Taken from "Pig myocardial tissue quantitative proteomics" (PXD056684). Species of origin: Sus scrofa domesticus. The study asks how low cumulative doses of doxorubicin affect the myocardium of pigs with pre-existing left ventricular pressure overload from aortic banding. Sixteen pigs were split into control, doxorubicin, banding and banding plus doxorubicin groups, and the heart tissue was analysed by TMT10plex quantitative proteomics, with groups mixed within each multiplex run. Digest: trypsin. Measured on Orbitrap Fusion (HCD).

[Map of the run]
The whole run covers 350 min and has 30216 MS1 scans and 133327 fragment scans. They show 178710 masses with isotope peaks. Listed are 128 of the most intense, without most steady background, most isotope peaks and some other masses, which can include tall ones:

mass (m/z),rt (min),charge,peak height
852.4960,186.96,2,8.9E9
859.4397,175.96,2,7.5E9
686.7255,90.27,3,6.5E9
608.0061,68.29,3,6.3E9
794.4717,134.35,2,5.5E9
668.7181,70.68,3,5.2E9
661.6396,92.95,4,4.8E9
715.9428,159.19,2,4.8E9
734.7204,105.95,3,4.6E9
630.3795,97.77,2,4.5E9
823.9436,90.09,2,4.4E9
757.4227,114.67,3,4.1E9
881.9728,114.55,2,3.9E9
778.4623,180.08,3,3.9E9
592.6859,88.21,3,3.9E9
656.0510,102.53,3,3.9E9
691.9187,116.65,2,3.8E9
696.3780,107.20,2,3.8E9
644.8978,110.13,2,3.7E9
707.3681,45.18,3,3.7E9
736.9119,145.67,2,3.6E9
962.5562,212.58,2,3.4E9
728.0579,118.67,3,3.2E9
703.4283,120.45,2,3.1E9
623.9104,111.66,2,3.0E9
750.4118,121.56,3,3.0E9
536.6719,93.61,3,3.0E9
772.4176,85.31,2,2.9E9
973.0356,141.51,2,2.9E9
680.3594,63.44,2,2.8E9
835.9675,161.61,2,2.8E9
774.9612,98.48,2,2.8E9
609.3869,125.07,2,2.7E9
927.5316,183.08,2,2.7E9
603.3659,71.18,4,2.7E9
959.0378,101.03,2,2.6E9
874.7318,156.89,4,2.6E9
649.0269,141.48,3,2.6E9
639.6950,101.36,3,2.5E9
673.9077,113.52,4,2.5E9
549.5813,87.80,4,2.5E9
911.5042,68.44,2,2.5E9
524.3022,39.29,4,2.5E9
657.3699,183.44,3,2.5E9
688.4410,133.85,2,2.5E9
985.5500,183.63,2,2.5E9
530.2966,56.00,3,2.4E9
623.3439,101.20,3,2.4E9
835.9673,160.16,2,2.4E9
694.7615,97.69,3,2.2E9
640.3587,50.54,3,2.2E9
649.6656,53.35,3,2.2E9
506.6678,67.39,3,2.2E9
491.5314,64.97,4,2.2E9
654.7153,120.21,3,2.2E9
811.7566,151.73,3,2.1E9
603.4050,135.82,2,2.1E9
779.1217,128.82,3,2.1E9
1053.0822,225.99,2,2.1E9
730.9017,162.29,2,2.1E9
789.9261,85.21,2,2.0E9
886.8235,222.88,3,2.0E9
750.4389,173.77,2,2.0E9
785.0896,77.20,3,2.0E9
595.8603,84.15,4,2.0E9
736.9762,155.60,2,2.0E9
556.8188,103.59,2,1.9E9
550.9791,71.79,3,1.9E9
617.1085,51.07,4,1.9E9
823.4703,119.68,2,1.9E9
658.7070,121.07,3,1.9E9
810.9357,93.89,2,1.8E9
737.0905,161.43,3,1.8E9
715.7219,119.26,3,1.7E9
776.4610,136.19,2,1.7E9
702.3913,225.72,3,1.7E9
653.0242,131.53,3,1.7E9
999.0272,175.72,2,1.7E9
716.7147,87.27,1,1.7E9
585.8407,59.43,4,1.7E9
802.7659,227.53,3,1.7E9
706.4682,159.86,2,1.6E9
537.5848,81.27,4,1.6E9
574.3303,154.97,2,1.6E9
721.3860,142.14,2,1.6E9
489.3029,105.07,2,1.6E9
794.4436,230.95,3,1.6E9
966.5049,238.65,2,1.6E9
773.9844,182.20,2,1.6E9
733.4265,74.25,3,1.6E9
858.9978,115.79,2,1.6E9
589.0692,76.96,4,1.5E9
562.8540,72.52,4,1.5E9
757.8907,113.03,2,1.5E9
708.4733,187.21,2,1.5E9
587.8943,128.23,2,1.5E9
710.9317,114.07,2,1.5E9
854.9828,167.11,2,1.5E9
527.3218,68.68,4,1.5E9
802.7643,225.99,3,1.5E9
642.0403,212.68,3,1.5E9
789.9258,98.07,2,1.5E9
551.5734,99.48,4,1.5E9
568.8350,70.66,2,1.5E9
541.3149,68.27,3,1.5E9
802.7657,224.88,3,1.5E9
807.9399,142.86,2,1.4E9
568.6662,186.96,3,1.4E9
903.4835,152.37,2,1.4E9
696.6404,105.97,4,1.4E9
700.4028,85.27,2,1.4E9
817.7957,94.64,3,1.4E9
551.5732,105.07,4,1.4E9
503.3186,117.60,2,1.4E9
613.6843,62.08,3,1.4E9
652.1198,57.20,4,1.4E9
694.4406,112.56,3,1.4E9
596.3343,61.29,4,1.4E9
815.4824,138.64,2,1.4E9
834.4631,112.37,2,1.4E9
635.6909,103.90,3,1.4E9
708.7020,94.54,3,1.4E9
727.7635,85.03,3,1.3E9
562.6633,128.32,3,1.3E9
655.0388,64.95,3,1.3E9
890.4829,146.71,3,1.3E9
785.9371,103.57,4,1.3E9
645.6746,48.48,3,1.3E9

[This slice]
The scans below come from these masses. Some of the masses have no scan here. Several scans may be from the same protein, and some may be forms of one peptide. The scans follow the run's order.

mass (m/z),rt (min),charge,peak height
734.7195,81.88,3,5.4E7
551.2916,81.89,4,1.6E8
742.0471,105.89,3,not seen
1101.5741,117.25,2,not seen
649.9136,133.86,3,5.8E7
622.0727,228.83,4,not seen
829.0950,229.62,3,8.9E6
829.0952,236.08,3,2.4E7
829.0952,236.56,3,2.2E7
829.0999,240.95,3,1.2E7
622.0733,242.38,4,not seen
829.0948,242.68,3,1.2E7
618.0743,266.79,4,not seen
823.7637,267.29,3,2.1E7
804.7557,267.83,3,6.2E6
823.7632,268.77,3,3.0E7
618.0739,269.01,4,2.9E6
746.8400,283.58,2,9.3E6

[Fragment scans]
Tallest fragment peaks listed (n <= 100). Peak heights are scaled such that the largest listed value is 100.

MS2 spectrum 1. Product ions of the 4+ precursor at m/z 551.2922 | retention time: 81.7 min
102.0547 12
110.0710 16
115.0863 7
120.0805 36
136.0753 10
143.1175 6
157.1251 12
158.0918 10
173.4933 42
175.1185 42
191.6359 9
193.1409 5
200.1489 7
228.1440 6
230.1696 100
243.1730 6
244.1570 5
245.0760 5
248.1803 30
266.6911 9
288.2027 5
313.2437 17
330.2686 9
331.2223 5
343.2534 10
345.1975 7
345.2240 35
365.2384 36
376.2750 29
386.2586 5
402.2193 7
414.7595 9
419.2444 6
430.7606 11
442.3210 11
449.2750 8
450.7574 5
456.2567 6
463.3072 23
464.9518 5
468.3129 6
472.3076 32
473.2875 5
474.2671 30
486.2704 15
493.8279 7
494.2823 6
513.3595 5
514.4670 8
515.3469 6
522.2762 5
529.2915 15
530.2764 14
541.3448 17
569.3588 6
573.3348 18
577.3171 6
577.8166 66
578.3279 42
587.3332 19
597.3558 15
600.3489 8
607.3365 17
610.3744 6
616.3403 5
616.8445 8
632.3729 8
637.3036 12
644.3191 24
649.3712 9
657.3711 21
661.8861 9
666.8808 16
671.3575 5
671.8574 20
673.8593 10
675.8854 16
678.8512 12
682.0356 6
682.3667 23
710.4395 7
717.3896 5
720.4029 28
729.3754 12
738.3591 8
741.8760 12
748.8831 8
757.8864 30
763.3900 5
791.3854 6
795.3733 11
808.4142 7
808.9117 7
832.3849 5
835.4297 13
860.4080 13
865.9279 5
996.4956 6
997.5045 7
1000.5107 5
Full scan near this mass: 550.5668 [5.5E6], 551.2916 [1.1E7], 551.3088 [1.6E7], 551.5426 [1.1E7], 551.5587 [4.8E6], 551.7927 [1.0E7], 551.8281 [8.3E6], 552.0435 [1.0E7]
Explained peaks:
  102.0547 imm. E
  120.0805 imm. F
  136.0753 imm. Y
  158.0918 y(1)-NH3
  175.1185 y(1)
  230.1696 whole tag
  288.2027 y(2)
  345.2240 y(3)
  456.2567 y(4)-H2O
  474.2671 y(4)
  573.3348 y(5)
  720.4029 y(6)
  741.8760 b(9)++
  835.4297 y(7)
Rank 1: [TMT6plex]-NK[TMT6plex]DTGTYEDFVEGLR
Reliability: 99%

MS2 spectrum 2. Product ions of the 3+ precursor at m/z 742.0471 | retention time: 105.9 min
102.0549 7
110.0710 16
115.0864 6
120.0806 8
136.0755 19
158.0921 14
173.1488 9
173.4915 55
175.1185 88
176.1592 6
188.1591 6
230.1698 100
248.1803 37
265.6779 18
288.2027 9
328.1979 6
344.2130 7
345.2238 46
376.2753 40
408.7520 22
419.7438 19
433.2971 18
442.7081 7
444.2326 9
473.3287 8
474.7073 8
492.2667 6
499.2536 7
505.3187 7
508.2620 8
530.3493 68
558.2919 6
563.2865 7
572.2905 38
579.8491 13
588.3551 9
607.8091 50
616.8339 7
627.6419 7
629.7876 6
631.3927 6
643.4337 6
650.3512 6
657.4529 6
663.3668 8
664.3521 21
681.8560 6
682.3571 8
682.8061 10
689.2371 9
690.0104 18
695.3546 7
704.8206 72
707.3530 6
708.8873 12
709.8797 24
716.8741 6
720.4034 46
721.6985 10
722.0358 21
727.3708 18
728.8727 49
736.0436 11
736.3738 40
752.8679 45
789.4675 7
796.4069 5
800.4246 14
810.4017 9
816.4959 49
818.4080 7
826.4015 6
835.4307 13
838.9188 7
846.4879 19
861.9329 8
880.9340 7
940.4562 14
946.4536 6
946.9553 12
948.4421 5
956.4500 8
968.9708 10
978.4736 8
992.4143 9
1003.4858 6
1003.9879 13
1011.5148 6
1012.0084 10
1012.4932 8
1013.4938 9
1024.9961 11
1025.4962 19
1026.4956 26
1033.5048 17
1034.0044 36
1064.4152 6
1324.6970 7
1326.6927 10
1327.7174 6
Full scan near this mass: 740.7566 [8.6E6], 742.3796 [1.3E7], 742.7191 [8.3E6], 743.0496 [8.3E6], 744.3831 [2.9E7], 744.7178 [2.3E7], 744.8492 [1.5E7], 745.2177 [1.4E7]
Compared with scan 1, the neutral mass is about 21.98 Da heavier. The peaks in common include scan 1's y(1), y(2), y(3), y(6) and y(7). Moved by the same mass, divided by the ion's charge: scan 1's b(9)++ to 752.8679.
Explained peaks:
  102.0549 imm. E
  120.0806 imm. F
  136.0755 imm. Y
  158.0921 y(1)-NH3
  175.1185 y(1)
  230.1698 whole tag
  288.2027 y(2)
  328.1979 y(3)-NH3
  344.2130 b(1)
  345.2238 y(3)
  408.7520 b(3)++
  627.6419 y(14)+++
  695.3546 b(8)++
  704.8206 y(12)++
  720.4034 y(6)
  736.0436 precursor-H2O+++
  736.3738 precursor-NH3+++
  752.8679 b(9)++
  816.4959 b(3)
  818.4080 y(7)-NH3
  826.4015 b(10)++
  835.4307 y(7)
  940.4562 b(12)++
  968.9708 b(13)++
Rank 1: [TMT6plex]-NK[TMT6plex]DTGTYEDFVEGLR and a sodium ion in place of a proton (+21.982 Da), position not fixed by the fragments
Reliability: 90%

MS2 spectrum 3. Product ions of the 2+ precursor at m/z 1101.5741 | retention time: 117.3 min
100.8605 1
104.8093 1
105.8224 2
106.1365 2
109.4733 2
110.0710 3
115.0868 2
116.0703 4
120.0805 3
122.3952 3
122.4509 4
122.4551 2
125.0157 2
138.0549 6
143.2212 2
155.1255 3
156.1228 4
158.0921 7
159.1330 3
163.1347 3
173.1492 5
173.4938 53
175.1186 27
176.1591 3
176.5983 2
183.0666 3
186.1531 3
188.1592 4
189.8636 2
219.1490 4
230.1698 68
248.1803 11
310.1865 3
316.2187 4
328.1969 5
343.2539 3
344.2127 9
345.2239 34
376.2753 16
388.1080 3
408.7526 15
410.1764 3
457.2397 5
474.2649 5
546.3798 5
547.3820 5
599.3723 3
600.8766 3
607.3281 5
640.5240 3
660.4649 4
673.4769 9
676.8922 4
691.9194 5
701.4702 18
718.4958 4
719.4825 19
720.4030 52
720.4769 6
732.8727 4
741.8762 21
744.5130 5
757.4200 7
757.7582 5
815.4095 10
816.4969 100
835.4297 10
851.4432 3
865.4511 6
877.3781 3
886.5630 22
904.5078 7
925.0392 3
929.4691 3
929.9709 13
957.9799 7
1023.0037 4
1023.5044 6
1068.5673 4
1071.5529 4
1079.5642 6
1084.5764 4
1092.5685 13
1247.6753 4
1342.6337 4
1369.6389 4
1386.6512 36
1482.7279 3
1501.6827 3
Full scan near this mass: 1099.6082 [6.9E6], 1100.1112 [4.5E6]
Same neutral mass as scan 1, at another charge, but 36 min later. The peaks in common include that scan's b(9)++, y(1), y(3), y(4), y(6) and y(7).
Explained peaks:
  120.0805 imm. F
  158.0921 y(1)-NH3
  175.1186 y(1)
  230.1698 whole tag
  316.2187 a(1)
  328.1969 y(3)-NH3
  344.2127 b(1)
  345.2239 y(3)
  457.2397 y(4)-NH3
  474.2649 y(4)
  673.4769 a(2)
  701.4702 b(2)
  720.4030 y(6)
  732.8727 b(9)-H2O++
  741.8762 b(9)++
  815.4095 b(10)++
  816.4969 b(3)
  835.4297 y(7)
  929.4691 b(12)++
  929.9709 y(14)++
  957.9799 b(13)++
  1092.5685 precursor-H2O++
  1386.6512 y(12)
  1501.6827 y(13)
Rank 1: [TMT6plex]-NK[TMT6plex]DTGTYEDFVEGLR
Reliability: 99%

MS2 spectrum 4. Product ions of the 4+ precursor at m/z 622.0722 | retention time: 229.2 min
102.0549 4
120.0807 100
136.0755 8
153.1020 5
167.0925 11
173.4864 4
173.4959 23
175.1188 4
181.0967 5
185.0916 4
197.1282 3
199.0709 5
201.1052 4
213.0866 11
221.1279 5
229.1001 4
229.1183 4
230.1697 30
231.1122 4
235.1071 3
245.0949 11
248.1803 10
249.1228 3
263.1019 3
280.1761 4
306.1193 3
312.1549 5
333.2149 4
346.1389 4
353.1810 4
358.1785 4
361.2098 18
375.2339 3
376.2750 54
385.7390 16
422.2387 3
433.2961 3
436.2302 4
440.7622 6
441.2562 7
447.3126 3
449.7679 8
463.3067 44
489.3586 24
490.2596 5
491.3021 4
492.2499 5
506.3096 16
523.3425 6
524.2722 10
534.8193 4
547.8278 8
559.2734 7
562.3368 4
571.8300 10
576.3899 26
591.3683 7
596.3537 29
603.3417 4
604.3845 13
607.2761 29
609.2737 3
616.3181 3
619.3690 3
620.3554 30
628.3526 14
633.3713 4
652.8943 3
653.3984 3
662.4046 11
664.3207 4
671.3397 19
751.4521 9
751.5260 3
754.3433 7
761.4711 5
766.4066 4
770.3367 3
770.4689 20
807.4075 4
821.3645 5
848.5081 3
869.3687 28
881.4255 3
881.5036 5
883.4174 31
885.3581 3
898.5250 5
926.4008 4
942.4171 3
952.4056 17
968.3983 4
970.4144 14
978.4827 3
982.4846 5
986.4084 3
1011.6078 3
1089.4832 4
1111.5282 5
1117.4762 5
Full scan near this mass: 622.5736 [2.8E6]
Explained peaks:
  120.0807 imm. F
  221.1279 internal TF-CO
  230.1697 whole tag
  231.1122 internal TF-H2O
  235.1071 internal DF-CO
  245.0949 internal P[Oxidation]M
  249.1228 internal TF
  263.1019 internal DF
  333.2149 a(1)
  358.1785 internal LP[Oxidation]M
  361.2098 b(1)
  376.2750 y(1)
  385.7390 y(4)++
  436.2302 internal LQH[Carbamidomethyl]
  440.7622 y(5)-H2O++
  441.2562 y(5)-NH3++
  449.7679 y(5)++
  463.3067 y(2)
  492.2499 b(2)
  506.3096 y(6)++
  571.8300 y(7)++
  576.3899 y(3)
  607.2761 b(3)
  628.3526 y(8)++
  754.3433 b(4)
  770.4689 y(4)
  869.3687 b(5)
  881.5036 y(5)-NH3
  898.5250 y(5)
  942.4171 a(6)
  952.4056 b(6)-H2O
  970.4144 b(6)
  1011.6078 y(6)
  1117.4762 b(7)
Rank 1: [TMT6plex]-MMDFDTFLP[Oxidation]MLQH[Carbamidomethyl]ISK[TMT6plex]
Reliability: 50%
Other possibilities: [TMT6plex]-MMDFDTFLPM[Oxidation]LQH[Carbamidomethyl]ISK[TMT6plex], 35%

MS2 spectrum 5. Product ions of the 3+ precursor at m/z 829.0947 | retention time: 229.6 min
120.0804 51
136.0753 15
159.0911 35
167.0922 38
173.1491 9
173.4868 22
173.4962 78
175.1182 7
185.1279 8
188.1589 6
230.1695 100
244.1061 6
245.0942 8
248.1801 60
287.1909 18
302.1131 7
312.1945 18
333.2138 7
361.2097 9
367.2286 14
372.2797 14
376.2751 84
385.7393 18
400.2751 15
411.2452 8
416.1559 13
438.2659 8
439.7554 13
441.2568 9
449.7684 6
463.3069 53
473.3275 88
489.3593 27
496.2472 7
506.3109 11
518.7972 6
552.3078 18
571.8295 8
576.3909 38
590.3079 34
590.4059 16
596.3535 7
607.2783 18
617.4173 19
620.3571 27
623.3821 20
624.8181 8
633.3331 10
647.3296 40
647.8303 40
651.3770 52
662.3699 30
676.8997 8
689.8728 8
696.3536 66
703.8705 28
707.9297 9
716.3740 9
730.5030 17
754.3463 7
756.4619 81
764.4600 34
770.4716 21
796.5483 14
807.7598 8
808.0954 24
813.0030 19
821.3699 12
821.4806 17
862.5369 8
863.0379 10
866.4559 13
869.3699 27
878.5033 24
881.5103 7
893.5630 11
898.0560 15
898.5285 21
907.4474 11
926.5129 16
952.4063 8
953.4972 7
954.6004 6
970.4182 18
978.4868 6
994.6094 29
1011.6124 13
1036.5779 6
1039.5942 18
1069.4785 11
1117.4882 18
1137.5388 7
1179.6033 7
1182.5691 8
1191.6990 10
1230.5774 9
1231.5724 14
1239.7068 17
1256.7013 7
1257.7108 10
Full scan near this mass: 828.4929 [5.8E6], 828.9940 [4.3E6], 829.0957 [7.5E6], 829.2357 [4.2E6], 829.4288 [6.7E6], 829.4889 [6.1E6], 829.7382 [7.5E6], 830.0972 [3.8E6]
Explained peaks:
  120.0804 imm. F
  230.1695 whole tag
  333.2138 a(1)
  361.2097 b(1)
  376.2751 y(1)
  385.7393 y(4)++
  441.2568 y(5)-NH3++
  449.7684 y(5)++
  463.3069 y(2)
  506.3109 y(6)++
  576.3909 y(3)
  607.2783 b(3)
  754.3463 b(4)
  770.4716 y(4)
  807.7598 precursor-CH4SO+++
  869.3699 b(5)
  881.5103 y(5)-NH3
  898.5285 y(5)
  952.4063 b(6)-H2O
  970.4182 b(6)
  1011.6124 y(6)
  1117.4882 b(7)
  1191.6990 y(8)-CH4SO
  1230.5774 b(8)
  1231.5724 b(8) isotope
Rank 1: [TMT6plex]-MMDFDTFLPM[Oxidation]LQH[Carbamidomethyl]ISK[TMT6plex]
Reliability: 45%
Other possibilities: [TMT6plex]-MMDFDTFLP[Oxidation]MLQH[Carbamidomethyl]ISK[TMT6plex], 30%

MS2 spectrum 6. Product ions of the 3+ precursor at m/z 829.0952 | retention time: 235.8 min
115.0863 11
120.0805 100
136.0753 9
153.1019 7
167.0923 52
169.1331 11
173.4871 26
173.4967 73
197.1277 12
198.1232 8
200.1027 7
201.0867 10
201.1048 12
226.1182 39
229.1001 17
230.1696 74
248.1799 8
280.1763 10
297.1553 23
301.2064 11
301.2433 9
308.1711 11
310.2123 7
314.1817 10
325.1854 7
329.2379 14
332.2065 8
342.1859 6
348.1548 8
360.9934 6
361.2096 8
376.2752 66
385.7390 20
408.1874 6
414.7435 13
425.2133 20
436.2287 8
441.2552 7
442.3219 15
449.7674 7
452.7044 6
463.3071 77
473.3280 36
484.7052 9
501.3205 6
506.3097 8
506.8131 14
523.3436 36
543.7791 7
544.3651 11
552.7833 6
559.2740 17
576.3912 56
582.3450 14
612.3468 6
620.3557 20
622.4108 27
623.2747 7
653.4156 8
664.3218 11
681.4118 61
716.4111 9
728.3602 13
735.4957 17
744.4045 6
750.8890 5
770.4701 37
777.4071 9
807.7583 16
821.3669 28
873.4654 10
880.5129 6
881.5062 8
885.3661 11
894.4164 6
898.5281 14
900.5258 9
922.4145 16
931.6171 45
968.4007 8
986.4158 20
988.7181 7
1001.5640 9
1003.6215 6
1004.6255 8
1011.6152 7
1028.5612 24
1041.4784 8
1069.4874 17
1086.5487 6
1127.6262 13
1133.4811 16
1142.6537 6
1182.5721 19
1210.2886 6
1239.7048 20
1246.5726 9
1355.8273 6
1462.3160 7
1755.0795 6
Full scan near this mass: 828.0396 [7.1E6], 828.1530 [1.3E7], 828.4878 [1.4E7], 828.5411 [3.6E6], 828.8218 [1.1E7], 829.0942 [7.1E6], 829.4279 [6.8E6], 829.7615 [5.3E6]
Explained peaks:
  120.0805 imm. F
  230.1696 whole tag
  342.1859 internal LPM
  361.2096 b(1)
  376.2752 y(1)
  385.7390 y(4)++
  436.2287 internal LQH[Carbamidomethyl]
  441.2552 y(5)-NH3++
  449.7674 y(5)++
  463.3071 y(2)
  506.3097 y(6)++
  559.2740 b(3)-CH4SO
  576.3912 y(3)
  620.3557 y(8)++
  623.2747 b(3)
  664.3218 internal PMLQH[Carbamidomethyl]
  770.4701 y(4)
  777.4071 internal PMLQH[Carbamidomethyl]I
  807.7583 precursor-CH4SO+++
  821.3669 b(5)-CH4SO
  880.5129 y(5)-H2O
  881.5062 y(5)-NH3
  885.3661 b(5)
  898.5281 y(5)
  922.4145 b(6)-CH4SO
  968.4007 b(6)-H2O
  986.4158 b(6)
  1011.6152 y(6)
  1069.4874 b(7)-CH4SO
  1133.4811 b(7)
  1142.6537 y(7)
  1182.5721 b(8)-CH4SO
  1239.7048 y(8)
  1246.5726 b(8)
Rank 1: [TMT6plex]-MM[Oxidation]DFDTFLPMLQH[Carbamidomethyl]ISK[TMT6plex]
Reliability: 70%
Other possibilities: [TMT6plex]-M[Oxidation]MDFDTFLPMLQH[Carbamidomethyl]ISK[TMT6plex], 5%

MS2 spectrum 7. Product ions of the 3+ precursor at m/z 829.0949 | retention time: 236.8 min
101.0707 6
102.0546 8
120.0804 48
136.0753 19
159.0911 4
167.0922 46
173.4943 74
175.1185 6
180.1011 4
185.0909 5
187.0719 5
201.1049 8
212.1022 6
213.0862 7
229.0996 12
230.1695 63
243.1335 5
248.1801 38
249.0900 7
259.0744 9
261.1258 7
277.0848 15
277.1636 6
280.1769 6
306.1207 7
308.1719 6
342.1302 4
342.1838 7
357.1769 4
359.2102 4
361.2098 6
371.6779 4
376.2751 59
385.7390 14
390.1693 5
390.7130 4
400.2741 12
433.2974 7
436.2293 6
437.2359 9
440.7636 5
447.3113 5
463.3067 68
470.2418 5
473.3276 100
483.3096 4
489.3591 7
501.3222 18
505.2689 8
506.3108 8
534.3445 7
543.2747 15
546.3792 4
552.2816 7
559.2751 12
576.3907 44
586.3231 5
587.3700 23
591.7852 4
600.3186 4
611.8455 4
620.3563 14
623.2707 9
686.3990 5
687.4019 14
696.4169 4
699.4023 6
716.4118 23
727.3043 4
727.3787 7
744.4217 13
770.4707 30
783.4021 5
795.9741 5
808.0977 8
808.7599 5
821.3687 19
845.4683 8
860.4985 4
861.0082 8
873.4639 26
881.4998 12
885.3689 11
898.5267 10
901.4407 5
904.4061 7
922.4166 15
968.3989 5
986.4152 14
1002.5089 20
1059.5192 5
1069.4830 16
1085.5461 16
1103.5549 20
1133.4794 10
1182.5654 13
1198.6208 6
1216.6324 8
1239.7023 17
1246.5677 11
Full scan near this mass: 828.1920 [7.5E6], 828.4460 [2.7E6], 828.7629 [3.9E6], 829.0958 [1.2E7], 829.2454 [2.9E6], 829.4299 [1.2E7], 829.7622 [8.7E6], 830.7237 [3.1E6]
Explained peaks:
  101.0707 imm. Q
  120.0804 imm. F
  230.1695 whole tag
  342.1838 internal LPM
  361.2098 b(1)
  376.2751 y(1)
  385.7390 y(4)++
  436.2293 internal LQH[Carbamidomethyl]
  440.7636 y(5)-H2O++
  463.3067 y(2)
  470.2418 internal PMLQ
  506.3108 y(6)++
  559.2751 b(3)-CH4SO
  576.3907 y(3)
  611.8455 y(8)-NH3++
  620.3563 y(8)++
  623.2707 b(3)
  770.4707 y(4)
  821.3687 b(5)-CH4SO
  881.4998 y(5)-NH3
  885.3689 b(5)
  898.5267 y(5)
  922.4166 b(6)-CH4SO
  968.3989 b(6)-H2O
  986.4152 b(6)
  1069.4830 b(7)-CH4SO
  1133.4794 b(7)
  1182.5654 b(8)-CH4SO
  1239.7023 y(8)
  1246.5677 b(8)
Rank 1: [TMT6plex]-MM[Oxidation]DFDTFLPMLQH[Carbamidomethyl]ISK[TMT6plex]
Reliability: 70%
Other possibilities: [TMT6plex]-M[Oxidation]MDFDTFLPMLQH[Carbamidomethyl]ISK[TMT6plex], 5%

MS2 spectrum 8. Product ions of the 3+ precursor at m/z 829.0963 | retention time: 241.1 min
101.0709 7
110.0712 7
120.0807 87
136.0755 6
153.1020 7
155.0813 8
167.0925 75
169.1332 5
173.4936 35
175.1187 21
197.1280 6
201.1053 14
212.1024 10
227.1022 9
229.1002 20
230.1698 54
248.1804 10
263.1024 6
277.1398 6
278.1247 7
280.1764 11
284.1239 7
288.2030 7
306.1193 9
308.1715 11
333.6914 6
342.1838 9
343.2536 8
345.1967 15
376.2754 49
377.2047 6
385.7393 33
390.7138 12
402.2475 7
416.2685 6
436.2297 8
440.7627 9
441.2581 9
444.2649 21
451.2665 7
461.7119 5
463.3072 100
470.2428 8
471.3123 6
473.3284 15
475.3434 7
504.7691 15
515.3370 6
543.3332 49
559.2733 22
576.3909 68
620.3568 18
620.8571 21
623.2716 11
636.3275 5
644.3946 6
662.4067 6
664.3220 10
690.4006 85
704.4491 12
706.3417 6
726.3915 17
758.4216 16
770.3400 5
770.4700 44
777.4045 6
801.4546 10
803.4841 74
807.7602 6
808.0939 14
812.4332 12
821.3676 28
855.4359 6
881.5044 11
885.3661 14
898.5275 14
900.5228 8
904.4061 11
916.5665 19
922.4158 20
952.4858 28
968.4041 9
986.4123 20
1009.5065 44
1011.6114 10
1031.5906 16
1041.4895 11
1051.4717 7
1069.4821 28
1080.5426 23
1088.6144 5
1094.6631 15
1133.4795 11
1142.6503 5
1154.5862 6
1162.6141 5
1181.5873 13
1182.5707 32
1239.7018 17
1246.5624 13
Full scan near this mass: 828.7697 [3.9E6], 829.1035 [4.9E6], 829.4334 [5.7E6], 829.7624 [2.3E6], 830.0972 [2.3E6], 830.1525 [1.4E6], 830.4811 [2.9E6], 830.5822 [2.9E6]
Explained peaks:
  101.0709 imm. Q
  110.0712 imm. H
  120.0807 imm. F
  230.1698 whole tag
  342.1838 internal LPM
  376.2754 y(1)
  377.2047 b(1)
  385.7393 y(4)++
  436.2297 internal LQH[Carbamidomethyl]
  440.7627 y(5)-H2O++
  441.2581 y(5)-NH3++
  463.3072 y(2)
  470.2428 internal PMLQ
  559.2733 b(3)-CH4SO
  576.3909 y(3)
  620.3568 y(8)++
  620.8571 y(8)++ isotope
  623.2716 b(3)
  664.3220 internal PMLQH[Carbamidomethyl]
  706.3417 b(4)-CH4SO
  770.3400 b(4)
  770.4700 y(4)
  777.4045 internal PMLQH[Carbamidomethyl]I
  807.7602 precursor-CH4SO+++
  808.0939 precursor-CH4SO+++ isotope
  821.3676 b(5)-CH4SO
  881.5044 y(5)-NH3
  885.3661 b(5)
  898.5275 y(5)
  922.4158 b(6)-CH4SO
  968.4041 b(6)-H2O
  986.4123 b(6)
  1011.6114 y(6)
  1069.4821 b(7)-CH4SO
  1133.4795 b(7)
  1142.6503 y(7)
  1182.5707 b(8)-CH4SO
  1239.7018 y(8)
  1246.5624 b(8)
Rank 1: [TMT6plex]-M[Oxidation]MDFDTFLPMLQH[Carbamidomethyl]ISK[TMT6plex]
Reliability: 70%
Other possibilities: [TMT6plex]-MM[Oxidation]DFDTFLPMLQH[Carbamidomethyl]ISK[TMT6plex], 5%

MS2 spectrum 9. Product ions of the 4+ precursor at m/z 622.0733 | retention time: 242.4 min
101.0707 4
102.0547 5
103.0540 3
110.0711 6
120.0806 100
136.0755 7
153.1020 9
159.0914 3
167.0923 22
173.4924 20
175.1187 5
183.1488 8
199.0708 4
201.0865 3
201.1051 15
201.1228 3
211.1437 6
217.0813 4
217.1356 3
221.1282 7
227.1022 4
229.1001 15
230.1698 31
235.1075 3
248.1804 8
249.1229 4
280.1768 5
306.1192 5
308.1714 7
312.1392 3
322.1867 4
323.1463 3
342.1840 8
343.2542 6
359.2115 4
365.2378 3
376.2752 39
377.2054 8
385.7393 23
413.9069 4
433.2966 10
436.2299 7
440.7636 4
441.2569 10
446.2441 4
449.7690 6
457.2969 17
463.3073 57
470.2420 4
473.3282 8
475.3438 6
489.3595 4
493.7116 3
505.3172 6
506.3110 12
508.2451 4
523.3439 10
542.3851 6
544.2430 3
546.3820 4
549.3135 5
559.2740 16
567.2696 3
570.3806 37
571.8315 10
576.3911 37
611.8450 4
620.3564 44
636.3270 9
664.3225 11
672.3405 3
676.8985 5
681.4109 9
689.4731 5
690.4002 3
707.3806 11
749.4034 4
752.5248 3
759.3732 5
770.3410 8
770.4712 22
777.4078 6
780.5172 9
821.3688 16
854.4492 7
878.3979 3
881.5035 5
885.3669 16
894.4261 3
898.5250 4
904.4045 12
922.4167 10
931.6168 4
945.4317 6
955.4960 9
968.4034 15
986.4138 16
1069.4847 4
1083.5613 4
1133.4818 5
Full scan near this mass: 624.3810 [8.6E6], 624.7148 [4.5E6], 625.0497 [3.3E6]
Explained peaks:
  101.0707 imm. Q
  110.0711 imm. H
  120.0806 imm. F
  183.1488 internal LP-CO
  199.0708 internal DT-H2O
  201.1051 internal PM-CO
  201.1228 internal IS
  211.1437 internal LP
  217.0813 internal DT
  221.1282 internal TF-CO
  229.1001 internal PM
  230.1698 whole tag
  249.1229 internal TF
  280.1768 internal H[Carbamidomethyl]I-CO
  308.1714 internal H[Carbamidomethyl]I
  323.1463 internal QH[Carbamidomethyl]
  342.1840 internal LPM
  376.2752 y(1)
  377.2054 b(1)
  385.7393 y(4)++
  413.9069 y(8)+++
  436.2299 internal LQH[Carbamidomethyl]
  440.7636 y(5)-H2O++
  441.2569 y(5)-NH3++
  449.7690 y(5)++
  463.3073 y(2)
  470.2420 internal PMLQ
  506.3110 y(6)++
  508.2451 b(2)
  549.3135 internal LQH[Carbamidomethyl]I
  559.2740 b(3)-CH4SO
  567.2696 internal MLQH[Carbamidomethyl]
  571.8315 y(7)++
  576.3911 y(3)
  611.8450 y(8)-NH3++
  620.3564 y(8)++
  664.3225 internal PMLQH[Carbamidomethyl]
  676.8985 y(9)++
  770.3410 b(4)
  770.4712 y(4)
  777.4078 internal PMLQH[Carbamidomethyl]I
  821.3688 b(5)-CH4SO
  881.5035 y(5)-NH3
  885.3669 b(5)
  898.5250 y(5)
  922.4167 b(6)-CH4SO
  968.4034 b(6)-H2O
  986.4138 b(6)
  1069.4847 b(7)-CH4SO
  1133.4818 b(7)
Rank 1: [TMT6plex]-M[Oxidation]MDFDTFLPMLQH[Carbamidomethyl]ISK[TMT6plex]
Reliability: 65%
Other possibilities: [TMT6plex]-MM[Oxidation]DFDTFLPMLQH[Carbamidomethyl]ISK[TMT6plex], 5%

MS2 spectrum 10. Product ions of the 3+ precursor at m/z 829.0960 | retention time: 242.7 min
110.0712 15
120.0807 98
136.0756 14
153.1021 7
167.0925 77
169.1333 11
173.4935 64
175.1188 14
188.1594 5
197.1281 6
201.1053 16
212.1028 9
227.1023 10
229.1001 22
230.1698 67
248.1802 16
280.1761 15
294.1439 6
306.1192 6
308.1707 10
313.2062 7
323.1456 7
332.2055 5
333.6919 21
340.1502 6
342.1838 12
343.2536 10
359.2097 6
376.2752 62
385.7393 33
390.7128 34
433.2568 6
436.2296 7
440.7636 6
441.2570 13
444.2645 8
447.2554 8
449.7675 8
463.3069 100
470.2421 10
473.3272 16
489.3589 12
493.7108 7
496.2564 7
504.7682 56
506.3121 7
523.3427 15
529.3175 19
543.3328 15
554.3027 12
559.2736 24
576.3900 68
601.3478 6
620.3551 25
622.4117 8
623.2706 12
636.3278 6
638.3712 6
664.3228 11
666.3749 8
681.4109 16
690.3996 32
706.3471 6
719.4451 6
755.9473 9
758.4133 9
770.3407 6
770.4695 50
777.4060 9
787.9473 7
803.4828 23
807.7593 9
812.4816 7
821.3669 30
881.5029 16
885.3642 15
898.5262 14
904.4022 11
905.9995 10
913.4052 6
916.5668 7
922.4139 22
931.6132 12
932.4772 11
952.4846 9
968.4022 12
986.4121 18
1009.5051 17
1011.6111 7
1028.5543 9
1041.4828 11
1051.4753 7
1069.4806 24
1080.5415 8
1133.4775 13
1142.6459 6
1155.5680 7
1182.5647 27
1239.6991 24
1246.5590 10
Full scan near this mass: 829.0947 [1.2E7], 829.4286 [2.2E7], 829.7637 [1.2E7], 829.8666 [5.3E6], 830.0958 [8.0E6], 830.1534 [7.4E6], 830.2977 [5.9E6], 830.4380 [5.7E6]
Explained peaks:
  110.0712 imm. H
  120.0807 imm. F
  230.1698 whole tag
  342.1838 internal LPM
  376.2752 y(1)
  385.7393 y(4)++
  436.2296 internal LQH[Carbamidomethyl]
  440.7636 y(5)-H2O++
  441.2570 y(5)-NH3++
  449.7675 y(5)++
  463.3069 y(2)
  470.2421 internal PMLQ
  506.3121 y(6)++
  559.2736 b(3)-CH4SO
  576.3900 y(3)
  620.3551 y(8)++
  623.2706 b(3)
  664.3228 internal PMLQH[Carbamidomethyl]
  770.3407 b(4)
  770.4695 y(4)
  777.4060 internal PMLQH[Carbamidomethyl]I
  807.7593 precursor-CH4SO+++
  821.3669 b(5)-CH4SO
  881.5029 y(5)-NH3
  885.3642 b(5)
  898.5262 y(5)
  922.4139 b(6)-CH4SO
  968.4022 b(6)-H2O
  986.4121 b(6)
  1011.6111 y(6)
  1069.4806 b(7)-CH4SO
  1133.4775 b(7)
  1142.6459 y(7)
  1182.5647 b(8)-CH4SO
  1239.6991 y(8)
  1246.5590 b(8)
Rank 1: [TMT6plex]-M[Oxidation]MDFDTFLPMLQH[Carbamidomethyl]ISK[TMT6plex]
Reliability: 40%
Other possibilities: [TMT6plex]-MM[Oxidation]DFDTFLPMLQH[Carbamidomethyl]ISK[TMT6plex], 30%

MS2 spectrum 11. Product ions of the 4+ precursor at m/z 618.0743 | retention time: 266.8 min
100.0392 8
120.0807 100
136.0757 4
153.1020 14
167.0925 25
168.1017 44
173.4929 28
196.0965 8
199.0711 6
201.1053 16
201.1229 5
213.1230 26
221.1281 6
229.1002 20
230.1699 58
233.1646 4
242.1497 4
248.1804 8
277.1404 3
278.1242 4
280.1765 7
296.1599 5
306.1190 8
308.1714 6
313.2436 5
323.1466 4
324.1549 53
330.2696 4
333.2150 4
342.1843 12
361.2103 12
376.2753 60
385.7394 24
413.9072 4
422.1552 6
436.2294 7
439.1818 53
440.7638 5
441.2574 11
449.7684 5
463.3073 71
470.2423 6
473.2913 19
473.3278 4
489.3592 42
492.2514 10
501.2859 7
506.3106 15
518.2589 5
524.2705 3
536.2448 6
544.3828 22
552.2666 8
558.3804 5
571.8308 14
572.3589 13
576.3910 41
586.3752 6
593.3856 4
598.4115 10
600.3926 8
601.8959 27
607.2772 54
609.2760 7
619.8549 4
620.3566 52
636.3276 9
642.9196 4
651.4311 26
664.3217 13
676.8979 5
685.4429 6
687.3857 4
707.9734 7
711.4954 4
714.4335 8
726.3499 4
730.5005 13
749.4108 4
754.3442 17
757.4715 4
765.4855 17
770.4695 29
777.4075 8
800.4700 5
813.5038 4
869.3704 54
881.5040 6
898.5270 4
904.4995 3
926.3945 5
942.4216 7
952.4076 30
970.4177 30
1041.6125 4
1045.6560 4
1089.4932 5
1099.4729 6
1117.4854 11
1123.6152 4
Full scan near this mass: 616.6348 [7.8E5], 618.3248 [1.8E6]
Explained peaks:
  120.0807 imm. F
  201.1053 internal PM-CO
  201.1229 internal IS
  229.1002 internal PM
  230.1699 whole tag
  242.1497 internal LQ
  280.1765 internal H[Carbamidomethyl]I-CO
  308.1714 internal H[Carbamidomethyl]I
  323.1466 internal QH[Carbamidomethyl]
  333.2150 a(1)
  342.1843 internal LPM
  361.2103 b(1)
  376.2753 y(1)
  385.7394 y(4)++
  413.9072 y(8)+++
  436.2294 internal LQH[Carbamidomethyl]
  440.7638 y(5)-H2O++
  441.2574 y(5)-NH3++
  449.7684 y(5)++
  463.3073 y(2)
  470.2423 internal PMLQ
  492.2514 b(2)
  506.3106 y(6)++
  558.3804 y(3)-H2O
  571.8308 y(7)++
  576.3910 y(3)
  607.2772 b(3)
  620.3566 y(8)++
  664.3217 internal PMLQH[Carbamidomethyl]
  676.8979 y(9)++
  726.3499 a(4)
  754.3442 b(4)
  770.4695 y(4)
  777.4075 internal PMLQH[Carbamidomethyl]I
  869.3704 b(5)
  881.5040 y(5)-NH3
  898.5270 y(5)
  942.4216 a(6)
  952.4076 b(6)-H2O
  970.4177 b(6)
  1089.4932 a(7)
  1099.4729 b(7)-H2O
  1117.4854 b(7)
Rank 1: [TMT6plex]-MMDFDTFLPMLQH[Carbamidomethyl]ISK[TMT6plex]
Reliability: 90%

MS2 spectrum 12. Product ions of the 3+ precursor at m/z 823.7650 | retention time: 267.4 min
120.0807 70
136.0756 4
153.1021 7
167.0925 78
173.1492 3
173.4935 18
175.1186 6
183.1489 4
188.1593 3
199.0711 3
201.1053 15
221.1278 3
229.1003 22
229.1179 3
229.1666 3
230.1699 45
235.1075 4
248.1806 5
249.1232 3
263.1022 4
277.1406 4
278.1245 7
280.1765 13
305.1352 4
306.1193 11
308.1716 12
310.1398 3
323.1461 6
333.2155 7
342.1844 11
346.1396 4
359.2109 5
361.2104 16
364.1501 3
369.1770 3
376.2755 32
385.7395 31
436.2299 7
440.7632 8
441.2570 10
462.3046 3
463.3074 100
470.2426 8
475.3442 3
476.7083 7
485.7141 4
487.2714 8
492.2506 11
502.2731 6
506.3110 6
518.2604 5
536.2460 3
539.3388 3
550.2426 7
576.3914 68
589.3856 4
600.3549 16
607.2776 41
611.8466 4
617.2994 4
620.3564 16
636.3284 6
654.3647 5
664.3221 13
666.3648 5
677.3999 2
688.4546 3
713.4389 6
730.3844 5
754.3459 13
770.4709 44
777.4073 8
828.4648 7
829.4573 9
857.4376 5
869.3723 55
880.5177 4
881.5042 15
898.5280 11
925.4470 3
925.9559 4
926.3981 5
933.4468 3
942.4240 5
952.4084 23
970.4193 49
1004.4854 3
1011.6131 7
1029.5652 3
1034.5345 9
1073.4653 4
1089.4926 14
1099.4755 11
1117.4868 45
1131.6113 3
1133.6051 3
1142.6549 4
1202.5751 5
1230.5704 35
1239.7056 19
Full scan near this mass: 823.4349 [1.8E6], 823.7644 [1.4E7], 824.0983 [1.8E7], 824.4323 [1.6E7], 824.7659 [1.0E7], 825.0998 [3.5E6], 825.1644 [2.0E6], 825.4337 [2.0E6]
Same neutral mass as scan 11, in a different charge state. Recurring here: that scan's y(1), y(2), y(3), y(4), y(4)++, y(5), y(6)++ and y(8)++.
Explained peaks:
  120.0807 imm. F
  201.1053 internal PM-CO
  221.1278 internal TF-CO
  229.1003 internal PM
  230.1699 whole tag
  235.1075 internal DF-CO
  249.1232 internal TF
  263.1022 internal DF
  280.1765 internal H[Carbamidomethyl]I-CO
  308.1716 internal H[Carbamidomethyl]I
  323.1461 internal QH[Carbamidomethyl]
  333.2155 a(1)
  342.1844 internal LPM
  346.1396 internal FDT-H2O
  361.2104 b(1)
  364.1501 internal FDT
  376.2755 y(1)
  385.7395 y(4)++
  436.2299 internal LQH[Carbamidomethyl]
  440.7632 y(5)-H2O++
  441.2570 y(5)-NH3++
  463.3074 y(2)
  470.2426 internal PMLQ
  492.2506 b(2)
  506.3110 y(6)++
  576.3914 y(3)
  607.2776 b(3)
  611.8466 y(8)-NH3++
  620.3564 y(8)++
  664.3221 internal PMLQH[Carbamidomethyl]
  754.3459 b(4)
  770.4709 y(4)
  777.4073 internal PMLQH[Carbamidomethyl]I
  869.3723 b(5)
  880.5177 y(5)-H2O
  881.5042 y(5)-NH3
  898.5280 y(5)
  942.4240 a(6)
  952.4084 b(6)-H2O
  970.4193 b(6)
  1011.6131 y(6)
  1089.4926 a(7)
  1099.4755 b(7)-H2O
  1117.4868 b(7)
  1142.6549 y(7)
  1202.5751 a(8)
  1230.5704 b(8)
  1239.7056 y(8)
Rank 1: [TMT6plex]-MMDFDTFLPMLQH[Carbamidomethyl]ISK[TMT6plex]
Reliability: 90%

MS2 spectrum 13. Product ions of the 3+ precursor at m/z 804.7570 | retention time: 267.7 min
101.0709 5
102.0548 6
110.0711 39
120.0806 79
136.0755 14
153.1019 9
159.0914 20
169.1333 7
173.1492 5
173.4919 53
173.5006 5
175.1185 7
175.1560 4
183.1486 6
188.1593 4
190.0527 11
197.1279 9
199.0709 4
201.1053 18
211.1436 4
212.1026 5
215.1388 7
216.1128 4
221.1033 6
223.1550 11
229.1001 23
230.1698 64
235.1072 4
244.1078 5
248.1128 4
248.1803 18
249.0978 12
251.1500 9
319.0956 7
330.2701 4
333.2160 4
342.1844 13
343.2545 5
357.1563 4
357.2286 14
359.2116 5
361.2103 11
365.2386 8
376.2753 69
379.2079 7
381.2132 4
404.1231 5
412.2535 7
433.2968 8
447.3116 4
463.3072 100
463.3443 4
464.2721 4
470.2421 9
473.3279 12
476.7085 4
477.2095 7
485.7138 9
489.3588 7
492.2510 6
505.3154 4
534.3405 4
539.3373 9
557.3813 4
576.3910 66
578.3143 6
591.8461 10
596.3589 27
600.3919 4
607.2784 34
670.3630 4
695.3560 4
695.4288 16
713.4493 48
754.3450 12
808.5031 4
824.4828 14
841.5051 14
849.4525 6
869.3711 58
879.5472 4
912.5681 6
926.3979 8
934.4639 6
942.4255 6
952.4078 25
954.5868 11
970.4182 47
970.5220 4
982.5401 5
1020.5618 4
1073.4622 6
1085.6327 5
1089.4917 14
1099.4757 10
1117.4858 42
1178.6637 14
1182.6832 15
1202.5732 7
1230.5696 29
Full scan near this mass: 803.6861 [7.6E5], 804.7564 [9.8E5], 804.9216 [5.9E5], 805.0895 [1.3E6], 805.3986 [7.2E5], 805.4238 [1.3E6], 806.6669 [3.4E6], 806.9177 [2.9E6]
Relative to scan 11, this peptide measures about 57.02 Da lighter. Shared peaks include scan 11's b(3), b(4), b(5), b(6), b(7), y(1), y(2) and y(3). Moved by the same mass, divided by the ion's charge: that scan's y(4) to 713.4493, y(4)++ to 357.2286, y(5) to 841.5051, y(8)++ to 591.8461.
Explained peaks:
  101.0709 imm. Q
  110.0711 imm. H
  120.0806 imm. F
  183.1486 internal LP-CO
  201.1053 internal PM-CO
  211.1436 internal LP
  223.1550 y(2)-H2O++
  229.1001 internal PM
  230.1698 whole tag
  251.1500 internal HI
  333.2160 a(1)
  342.1844 internal LPM
  357.2286 y(4)++
  361.2103 b(1)
  376.2753 y(1)
  379.2079 internal LQH
  412.2535 y(5)-H2O++
  463.3072 y(2)
  470.2421 internal PMLQ
  492.2510 b(2)
  576.3910 y(3)
  591.8461 y(8)++
  607.2784 b(3)
  713.4493 y(4)
  754.3450 b(4)
  824.4828 y(5)-NH3
  841.5051 y(5)
  869.3711 b(5)
  942.4255 a(6)
  952.4078 b(6)-H2O
  954.5868 y(6)
  970.4182 b(6)
  1085.6327 y(7)
  1089.4917 a(7)
  1099.4757 b(7)-H2O
  1117.4858 b(7)
  1182.6832 y(8)
  1202.5732 a(8)
  1230.5696 b(8)
Rank 1: [TMT6plex]-MMDFDTFLPMLQHISK[TMT6plex]
Reliability: 99%

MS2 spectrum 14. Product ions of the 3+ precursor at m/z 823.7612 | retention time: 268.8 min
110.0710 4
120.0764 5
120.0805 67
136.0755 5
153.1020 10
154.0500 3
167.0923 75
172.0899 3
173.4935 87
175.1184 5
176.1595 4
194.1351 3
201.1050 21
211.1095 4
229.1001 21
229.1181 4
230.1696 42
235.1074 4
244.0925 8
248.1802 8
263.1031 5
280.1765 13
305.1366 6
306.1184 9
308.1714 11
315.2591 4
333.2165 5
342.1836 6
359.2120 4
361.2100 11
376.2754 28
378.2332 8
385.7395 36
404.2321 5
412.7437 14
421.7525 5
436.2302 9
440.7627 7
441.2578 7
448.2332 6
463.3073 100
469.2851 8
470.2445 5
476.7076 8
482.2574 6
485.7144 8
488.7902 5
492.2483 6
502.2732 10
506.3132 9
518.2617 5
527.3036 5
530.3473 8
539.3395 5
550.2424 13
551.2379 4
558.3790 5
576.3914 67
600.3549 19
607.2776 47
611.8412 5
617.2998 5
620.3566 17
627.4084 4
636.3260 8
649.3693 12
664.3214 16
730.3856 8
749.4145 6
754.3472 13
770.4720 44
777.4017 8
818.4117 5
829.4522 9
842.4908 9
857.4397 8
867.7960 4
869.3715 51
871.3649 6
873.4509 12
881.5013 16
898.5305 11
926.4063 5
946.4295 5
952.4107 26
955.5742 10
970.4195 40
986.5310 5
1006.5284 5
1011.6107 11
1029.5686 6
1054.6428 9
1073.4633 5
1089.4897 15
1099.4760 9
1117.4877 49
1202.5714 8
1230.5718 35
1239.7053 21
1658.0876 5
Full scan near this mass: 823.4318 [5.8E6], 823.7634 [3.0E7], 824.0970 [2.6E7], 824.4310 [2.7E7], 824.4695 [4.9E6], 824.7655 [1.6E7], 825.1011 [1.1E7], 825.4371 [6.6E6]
The same neutral mass as scan 11, at another charge, but 2 min later. Recurring here: scan 11's y(1), y(2), y(3), y(4), y(4)++, y(5), y(6)++ and y(8)++.
Explained peaks:
  110.0710 imm. H
  120.0805 imm. F
  201.1050 internal PM-CO
  229.1001 internal PM
  230.1696 whole tag
  235.1074 internal DF-CO
  263.1031 internal DF
  280.1765 internal H[Carbamidomethyl]I-CO
  308.1714 internal H[Carbamidomethyl]I
  333.2165 a(1)
  342.1836 internal LPM
  361.2100 b(1)
  376.2754 y(1)
  385.7395 y(4)++
  436.2302 internal LQH[Carbamidomethyl]
  440.7627 y(5)-H2O++
  441.2578 y(5)-NH3++
  463.3073 y(2)
  470.2445 internal PMLQ
  492.2483 b(2)
  506.3132 y(6)++
  558.3790 y(3)-H2O
  576.3914 y(3)
  607.2776 b(3)
  611.8412 y(8)-NH3++
  620.3566 y(8)++
  664.3214 internal PMLQH[Carbamidomethyl]
  754.3472 b(4)
  770.4720 y(4)
  777.4017 internal PMLQH[Carbamidomethyl]I
  869.3715 b(5)
  881.5013 y(5)-NH3
  898.5305 y(5)
  952.4107 b(6)-H2O
  970.4195 b(6)
  1011.6107 y(6)
  1089.4897 a(7)
  1099.4760 b(7)-H2O
  1117.4877 b(7)
  1202.5714 a(8)
  1230.5718 b(8)
  1239.7053 y(8)
Rank 1: [TMT6plex]-MMDFDTFLPMLQH[Carbamidomethyl]ISK[TMT6plex]
Reliability: 90%

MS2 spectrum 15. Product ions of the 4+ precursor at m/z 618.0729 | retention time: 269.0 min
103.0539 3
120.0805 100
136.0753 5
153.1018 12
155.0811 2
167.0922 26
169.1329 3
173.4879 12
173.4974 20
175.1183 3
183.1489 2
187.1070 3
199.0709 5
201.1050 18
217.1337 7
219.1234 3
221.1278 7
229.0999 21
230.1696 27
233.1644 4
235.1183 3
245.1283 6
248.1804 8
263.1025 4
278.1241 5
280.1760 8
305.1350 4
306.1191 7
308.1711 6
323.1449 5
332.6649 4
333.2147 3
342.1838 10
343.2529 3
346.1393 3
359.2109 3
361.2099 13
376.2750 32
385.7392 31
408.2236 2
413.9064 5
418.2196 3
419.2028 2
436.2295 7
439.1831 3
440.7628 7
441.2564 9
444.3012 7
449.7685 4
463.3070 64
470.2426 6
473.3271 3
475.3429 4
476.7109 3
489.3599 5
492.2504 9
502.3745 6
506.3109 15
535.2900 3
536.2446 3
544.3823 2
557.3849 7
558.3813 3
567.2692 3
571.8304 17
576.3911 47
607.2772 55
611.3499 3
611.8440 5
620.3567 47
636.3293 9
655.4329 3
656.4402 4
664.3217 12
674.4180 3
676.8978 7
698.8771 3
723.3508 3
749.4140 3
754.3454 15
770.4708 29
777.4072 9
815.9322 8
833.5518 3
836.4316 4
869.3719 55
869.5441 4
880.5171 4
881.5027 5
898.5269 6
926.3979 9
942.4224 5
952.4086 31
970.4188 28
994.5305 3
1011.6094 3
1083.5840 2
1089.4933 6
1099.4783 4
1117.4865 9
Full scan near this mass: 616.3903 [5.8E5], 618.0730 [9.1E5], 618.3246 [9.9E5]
Same neutral mass as scan 14, at another charge and at about the same time. Shared peaks include scan 14's y(2), y(3), y(4), y(4)++, y(5), y(6), y(6)++ and y(8)++.
Explained peaks:
  120.0805 imm. F
  201.1050 internal PM-CO
  229.0999 internal PM
  230.1696 whole tag
  263.1025 internal DF
  280.1760 internal H[Carbamidomethyl]I-CO
  308.1711 internal H[Carbamidomethyl]I
  323.1449 internal QH[Carbamidomethyl]
  333.2147 a(1)
  342.1838 internal LPM
  361.2099 b(1)
  376.2750 y(1)
  385.7392 y(4)++
  413.9064 y(8)+++
  436.2295 internal LQH[Carbamidomethyl]
  440.7628 y(5)-H2O++
  441.2564 y(5)-NH3++
  449.7685 y(5)++
  463.3070 y(2)
  470.2426 internal PMLQ
  492.2504 b(2)
  506.3109 y(6)++
  558.3813 y(3)-H2O
  567.2692 internal MLQH[Carbamidomethyl]
  571.8304 y(7)++
  576.3911 y(3)
  607.2772 b(3)
  611.3499 y(8)-H2O++
  611.8440 y(8)-NH3++
  620.3567 y(8)++
  664.3217 internal PMLQH[Carbamidomethyl]
  676.8978 y(9)++
  754.3454 b(4)
  770.4708 y(4)
  777.4072 internal PMLQH[Carbamidomethyl]I
  869.3719 b(5)
  880.5171 y(5)-H2O
  881.5027 y(5)-NH3
  898.5269 y(5)
  942.4224 a(6)
  952.4086 b(6)-H2O
  970.4188 b(6)
  1011.6094 y(6)
  1089.4933 a(7)
  1099.4783 b(7)-H2O
  1117.4865 b(7)
Rank 1: [TMT6plex]-MMDFDTFLPMLQH[Carbamidomethyl]ISK[TMT6plex]
Reliability: 90%

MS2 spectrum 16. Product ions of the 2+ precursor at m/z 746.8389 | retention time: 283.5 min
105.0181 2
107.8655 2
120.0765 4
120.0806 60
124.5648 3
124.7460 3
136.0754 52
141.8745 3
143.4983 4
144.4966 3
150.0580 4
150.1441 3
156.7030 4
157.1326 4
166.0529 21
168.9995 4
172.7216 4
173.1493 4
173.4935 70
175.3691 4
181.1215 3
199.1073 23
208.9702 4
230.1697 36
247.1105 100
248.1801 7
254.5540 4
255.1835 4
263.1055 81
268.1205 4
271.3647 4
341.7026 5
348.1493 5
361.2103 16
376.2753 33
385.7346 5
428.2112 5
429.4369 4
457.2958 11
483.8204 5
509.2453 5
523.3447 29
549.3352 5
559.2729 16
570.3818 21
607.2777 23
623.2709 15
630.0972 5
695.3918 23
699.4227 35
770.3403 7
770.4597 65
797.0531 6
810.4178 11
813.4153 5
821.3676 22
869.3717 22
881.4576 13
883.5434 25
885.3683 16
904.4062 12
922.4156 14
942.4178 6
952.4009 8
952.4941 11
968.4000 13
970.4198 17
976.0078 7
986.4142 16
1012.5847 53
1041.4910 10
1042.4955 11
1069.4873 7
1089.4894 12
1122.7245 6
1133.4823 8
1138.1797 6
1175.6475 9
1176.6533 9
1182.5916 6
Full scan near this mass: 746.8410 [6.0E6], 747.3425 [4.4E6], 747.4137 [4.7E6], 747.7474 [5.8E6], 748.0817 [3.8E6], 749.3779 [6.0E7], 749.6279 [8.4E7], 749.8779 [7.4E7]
Explained peaks:
  120.0806 imm. F
  150.0580 y(1)
  230.1697 whole tag
  247.1105 y(2)
  361.2103 b(1)
  559.2729 b(3)-CH4SO
  623.2709 b(3)
  770.3403 b(4)
  821.3676 b(5)-CH4SO
  885.3683 b(5)
  922.4156 b(6)-CH4SO
  968.4000 b(6)-H2O
  986.4142 b(6)
  1069.4873 b(7)-CH4SO
  1133.4823 b(7)
Rank 1: [TMT6plex]-MM[Oxidation]DFDTFLPM
Reliability: 98%

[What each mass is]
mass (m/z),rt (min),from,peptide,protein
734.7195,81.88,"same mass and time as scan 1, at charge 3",[TMT6plex]-NK[TMT6plex]DTGTYEDFVEGLR,MYL3
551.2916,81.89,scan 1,[TMT6plex]-NK[TMT6plex]DTGTYEDFVEGLR,MYL3
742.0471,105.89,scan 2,"[TMT6plex]-NK[TMT6plex]DTGTYEDFVEGLR and a sodium ion in place of a proton (+21.982 Da), position not fixed by the fragments",MYL3
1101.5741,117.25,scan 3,[TMT6plex]-NK[TMT6plex]DTGTYEDFVEGLR,MYL3
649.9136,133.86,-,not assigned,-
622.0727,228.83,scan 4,[TMT6plex]-MMDFDTFLP[Oxidation]MLQH[Carbamidomethyl]ISK[TMT6plex] (site uncertain),MYL3
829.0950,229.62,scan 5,[TMT6plex]-MMDFDTFLPM[Oxidation]LQH[Carbamidomethyl]ISK[TMT6plex] (only a guess),"MYL3, if the peptide is right"
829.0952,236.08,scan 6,[TMT6plex]-MM[Oxidation]DFDTFLPMLQH[Carbamidomethyl]ISK[TMT6plex] (uncertain),"MYL3, if the peptide is right"
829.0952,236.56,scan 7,[TMT6plex]-MM[Oxidation]DFDTFLPMLQH[Carbamidomethyl]ISK[TMT6plex] (uncertain),"MYL3, if the peptide is right"
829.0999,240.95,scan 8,[TMT6plex]-M[Oxidation]MDFDTFLPMLQH[Carbamidomethyl]ISK[TMT6plex] (uncertain),"MYL3, if the peptide is right"
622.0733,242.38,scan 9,[TMT6plex]-M[Oxidation]MDFDTFLPMLQH[Carbamidomethyl]ISK[TMT6plex] (uncertain),"MYL3, if the peptide is right"
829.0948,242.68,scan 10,[TMT6plex]-M[Oxidation]MDFDTFLPMLQH[Carbamidomethyl]ISK[TMT6plex] (only a guess),"MYL3, if the peptide is right"
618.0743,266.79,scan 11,[TMT6plex]-MMDFDTFLPMLQH[Carbamidomethyl]ISK[TMT6plex],MYL3
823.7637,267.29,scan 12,[TMT6plex]-MMDFDTFLPMLQH[Carbamidomethyl]ISK[TMT6plex],MYL3
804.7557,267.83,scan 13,[TMT6plex]-MMDFDTFLPMLQHISK[TMT6plex],MYL3
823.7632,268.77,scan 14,[TMT6plex]-MMDFDTFLPMLQH[Carbamidomethyl]ISK[TMT6plex],MYL3
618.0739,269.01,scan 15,[TMT6plex]-MMDFDTFLPMLQH[Carbamidomethyl]ISK[TMT6plex],MYL3
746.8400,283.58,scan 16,[TMT6plex]-MM[Oxidation]DFDTFLPM,MYL3

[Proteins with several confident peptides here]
- Scans 1, 2, 3, 4, 11, 12, 13, 14, 15 and 16: 3 peptides of Myosin light chain 3 (MYL3, A0A8D1E7N7). These scans cover residues 151-181 of its 238 residues. Scans 5, 6, 7, 8, 9 and 10 may belong here too.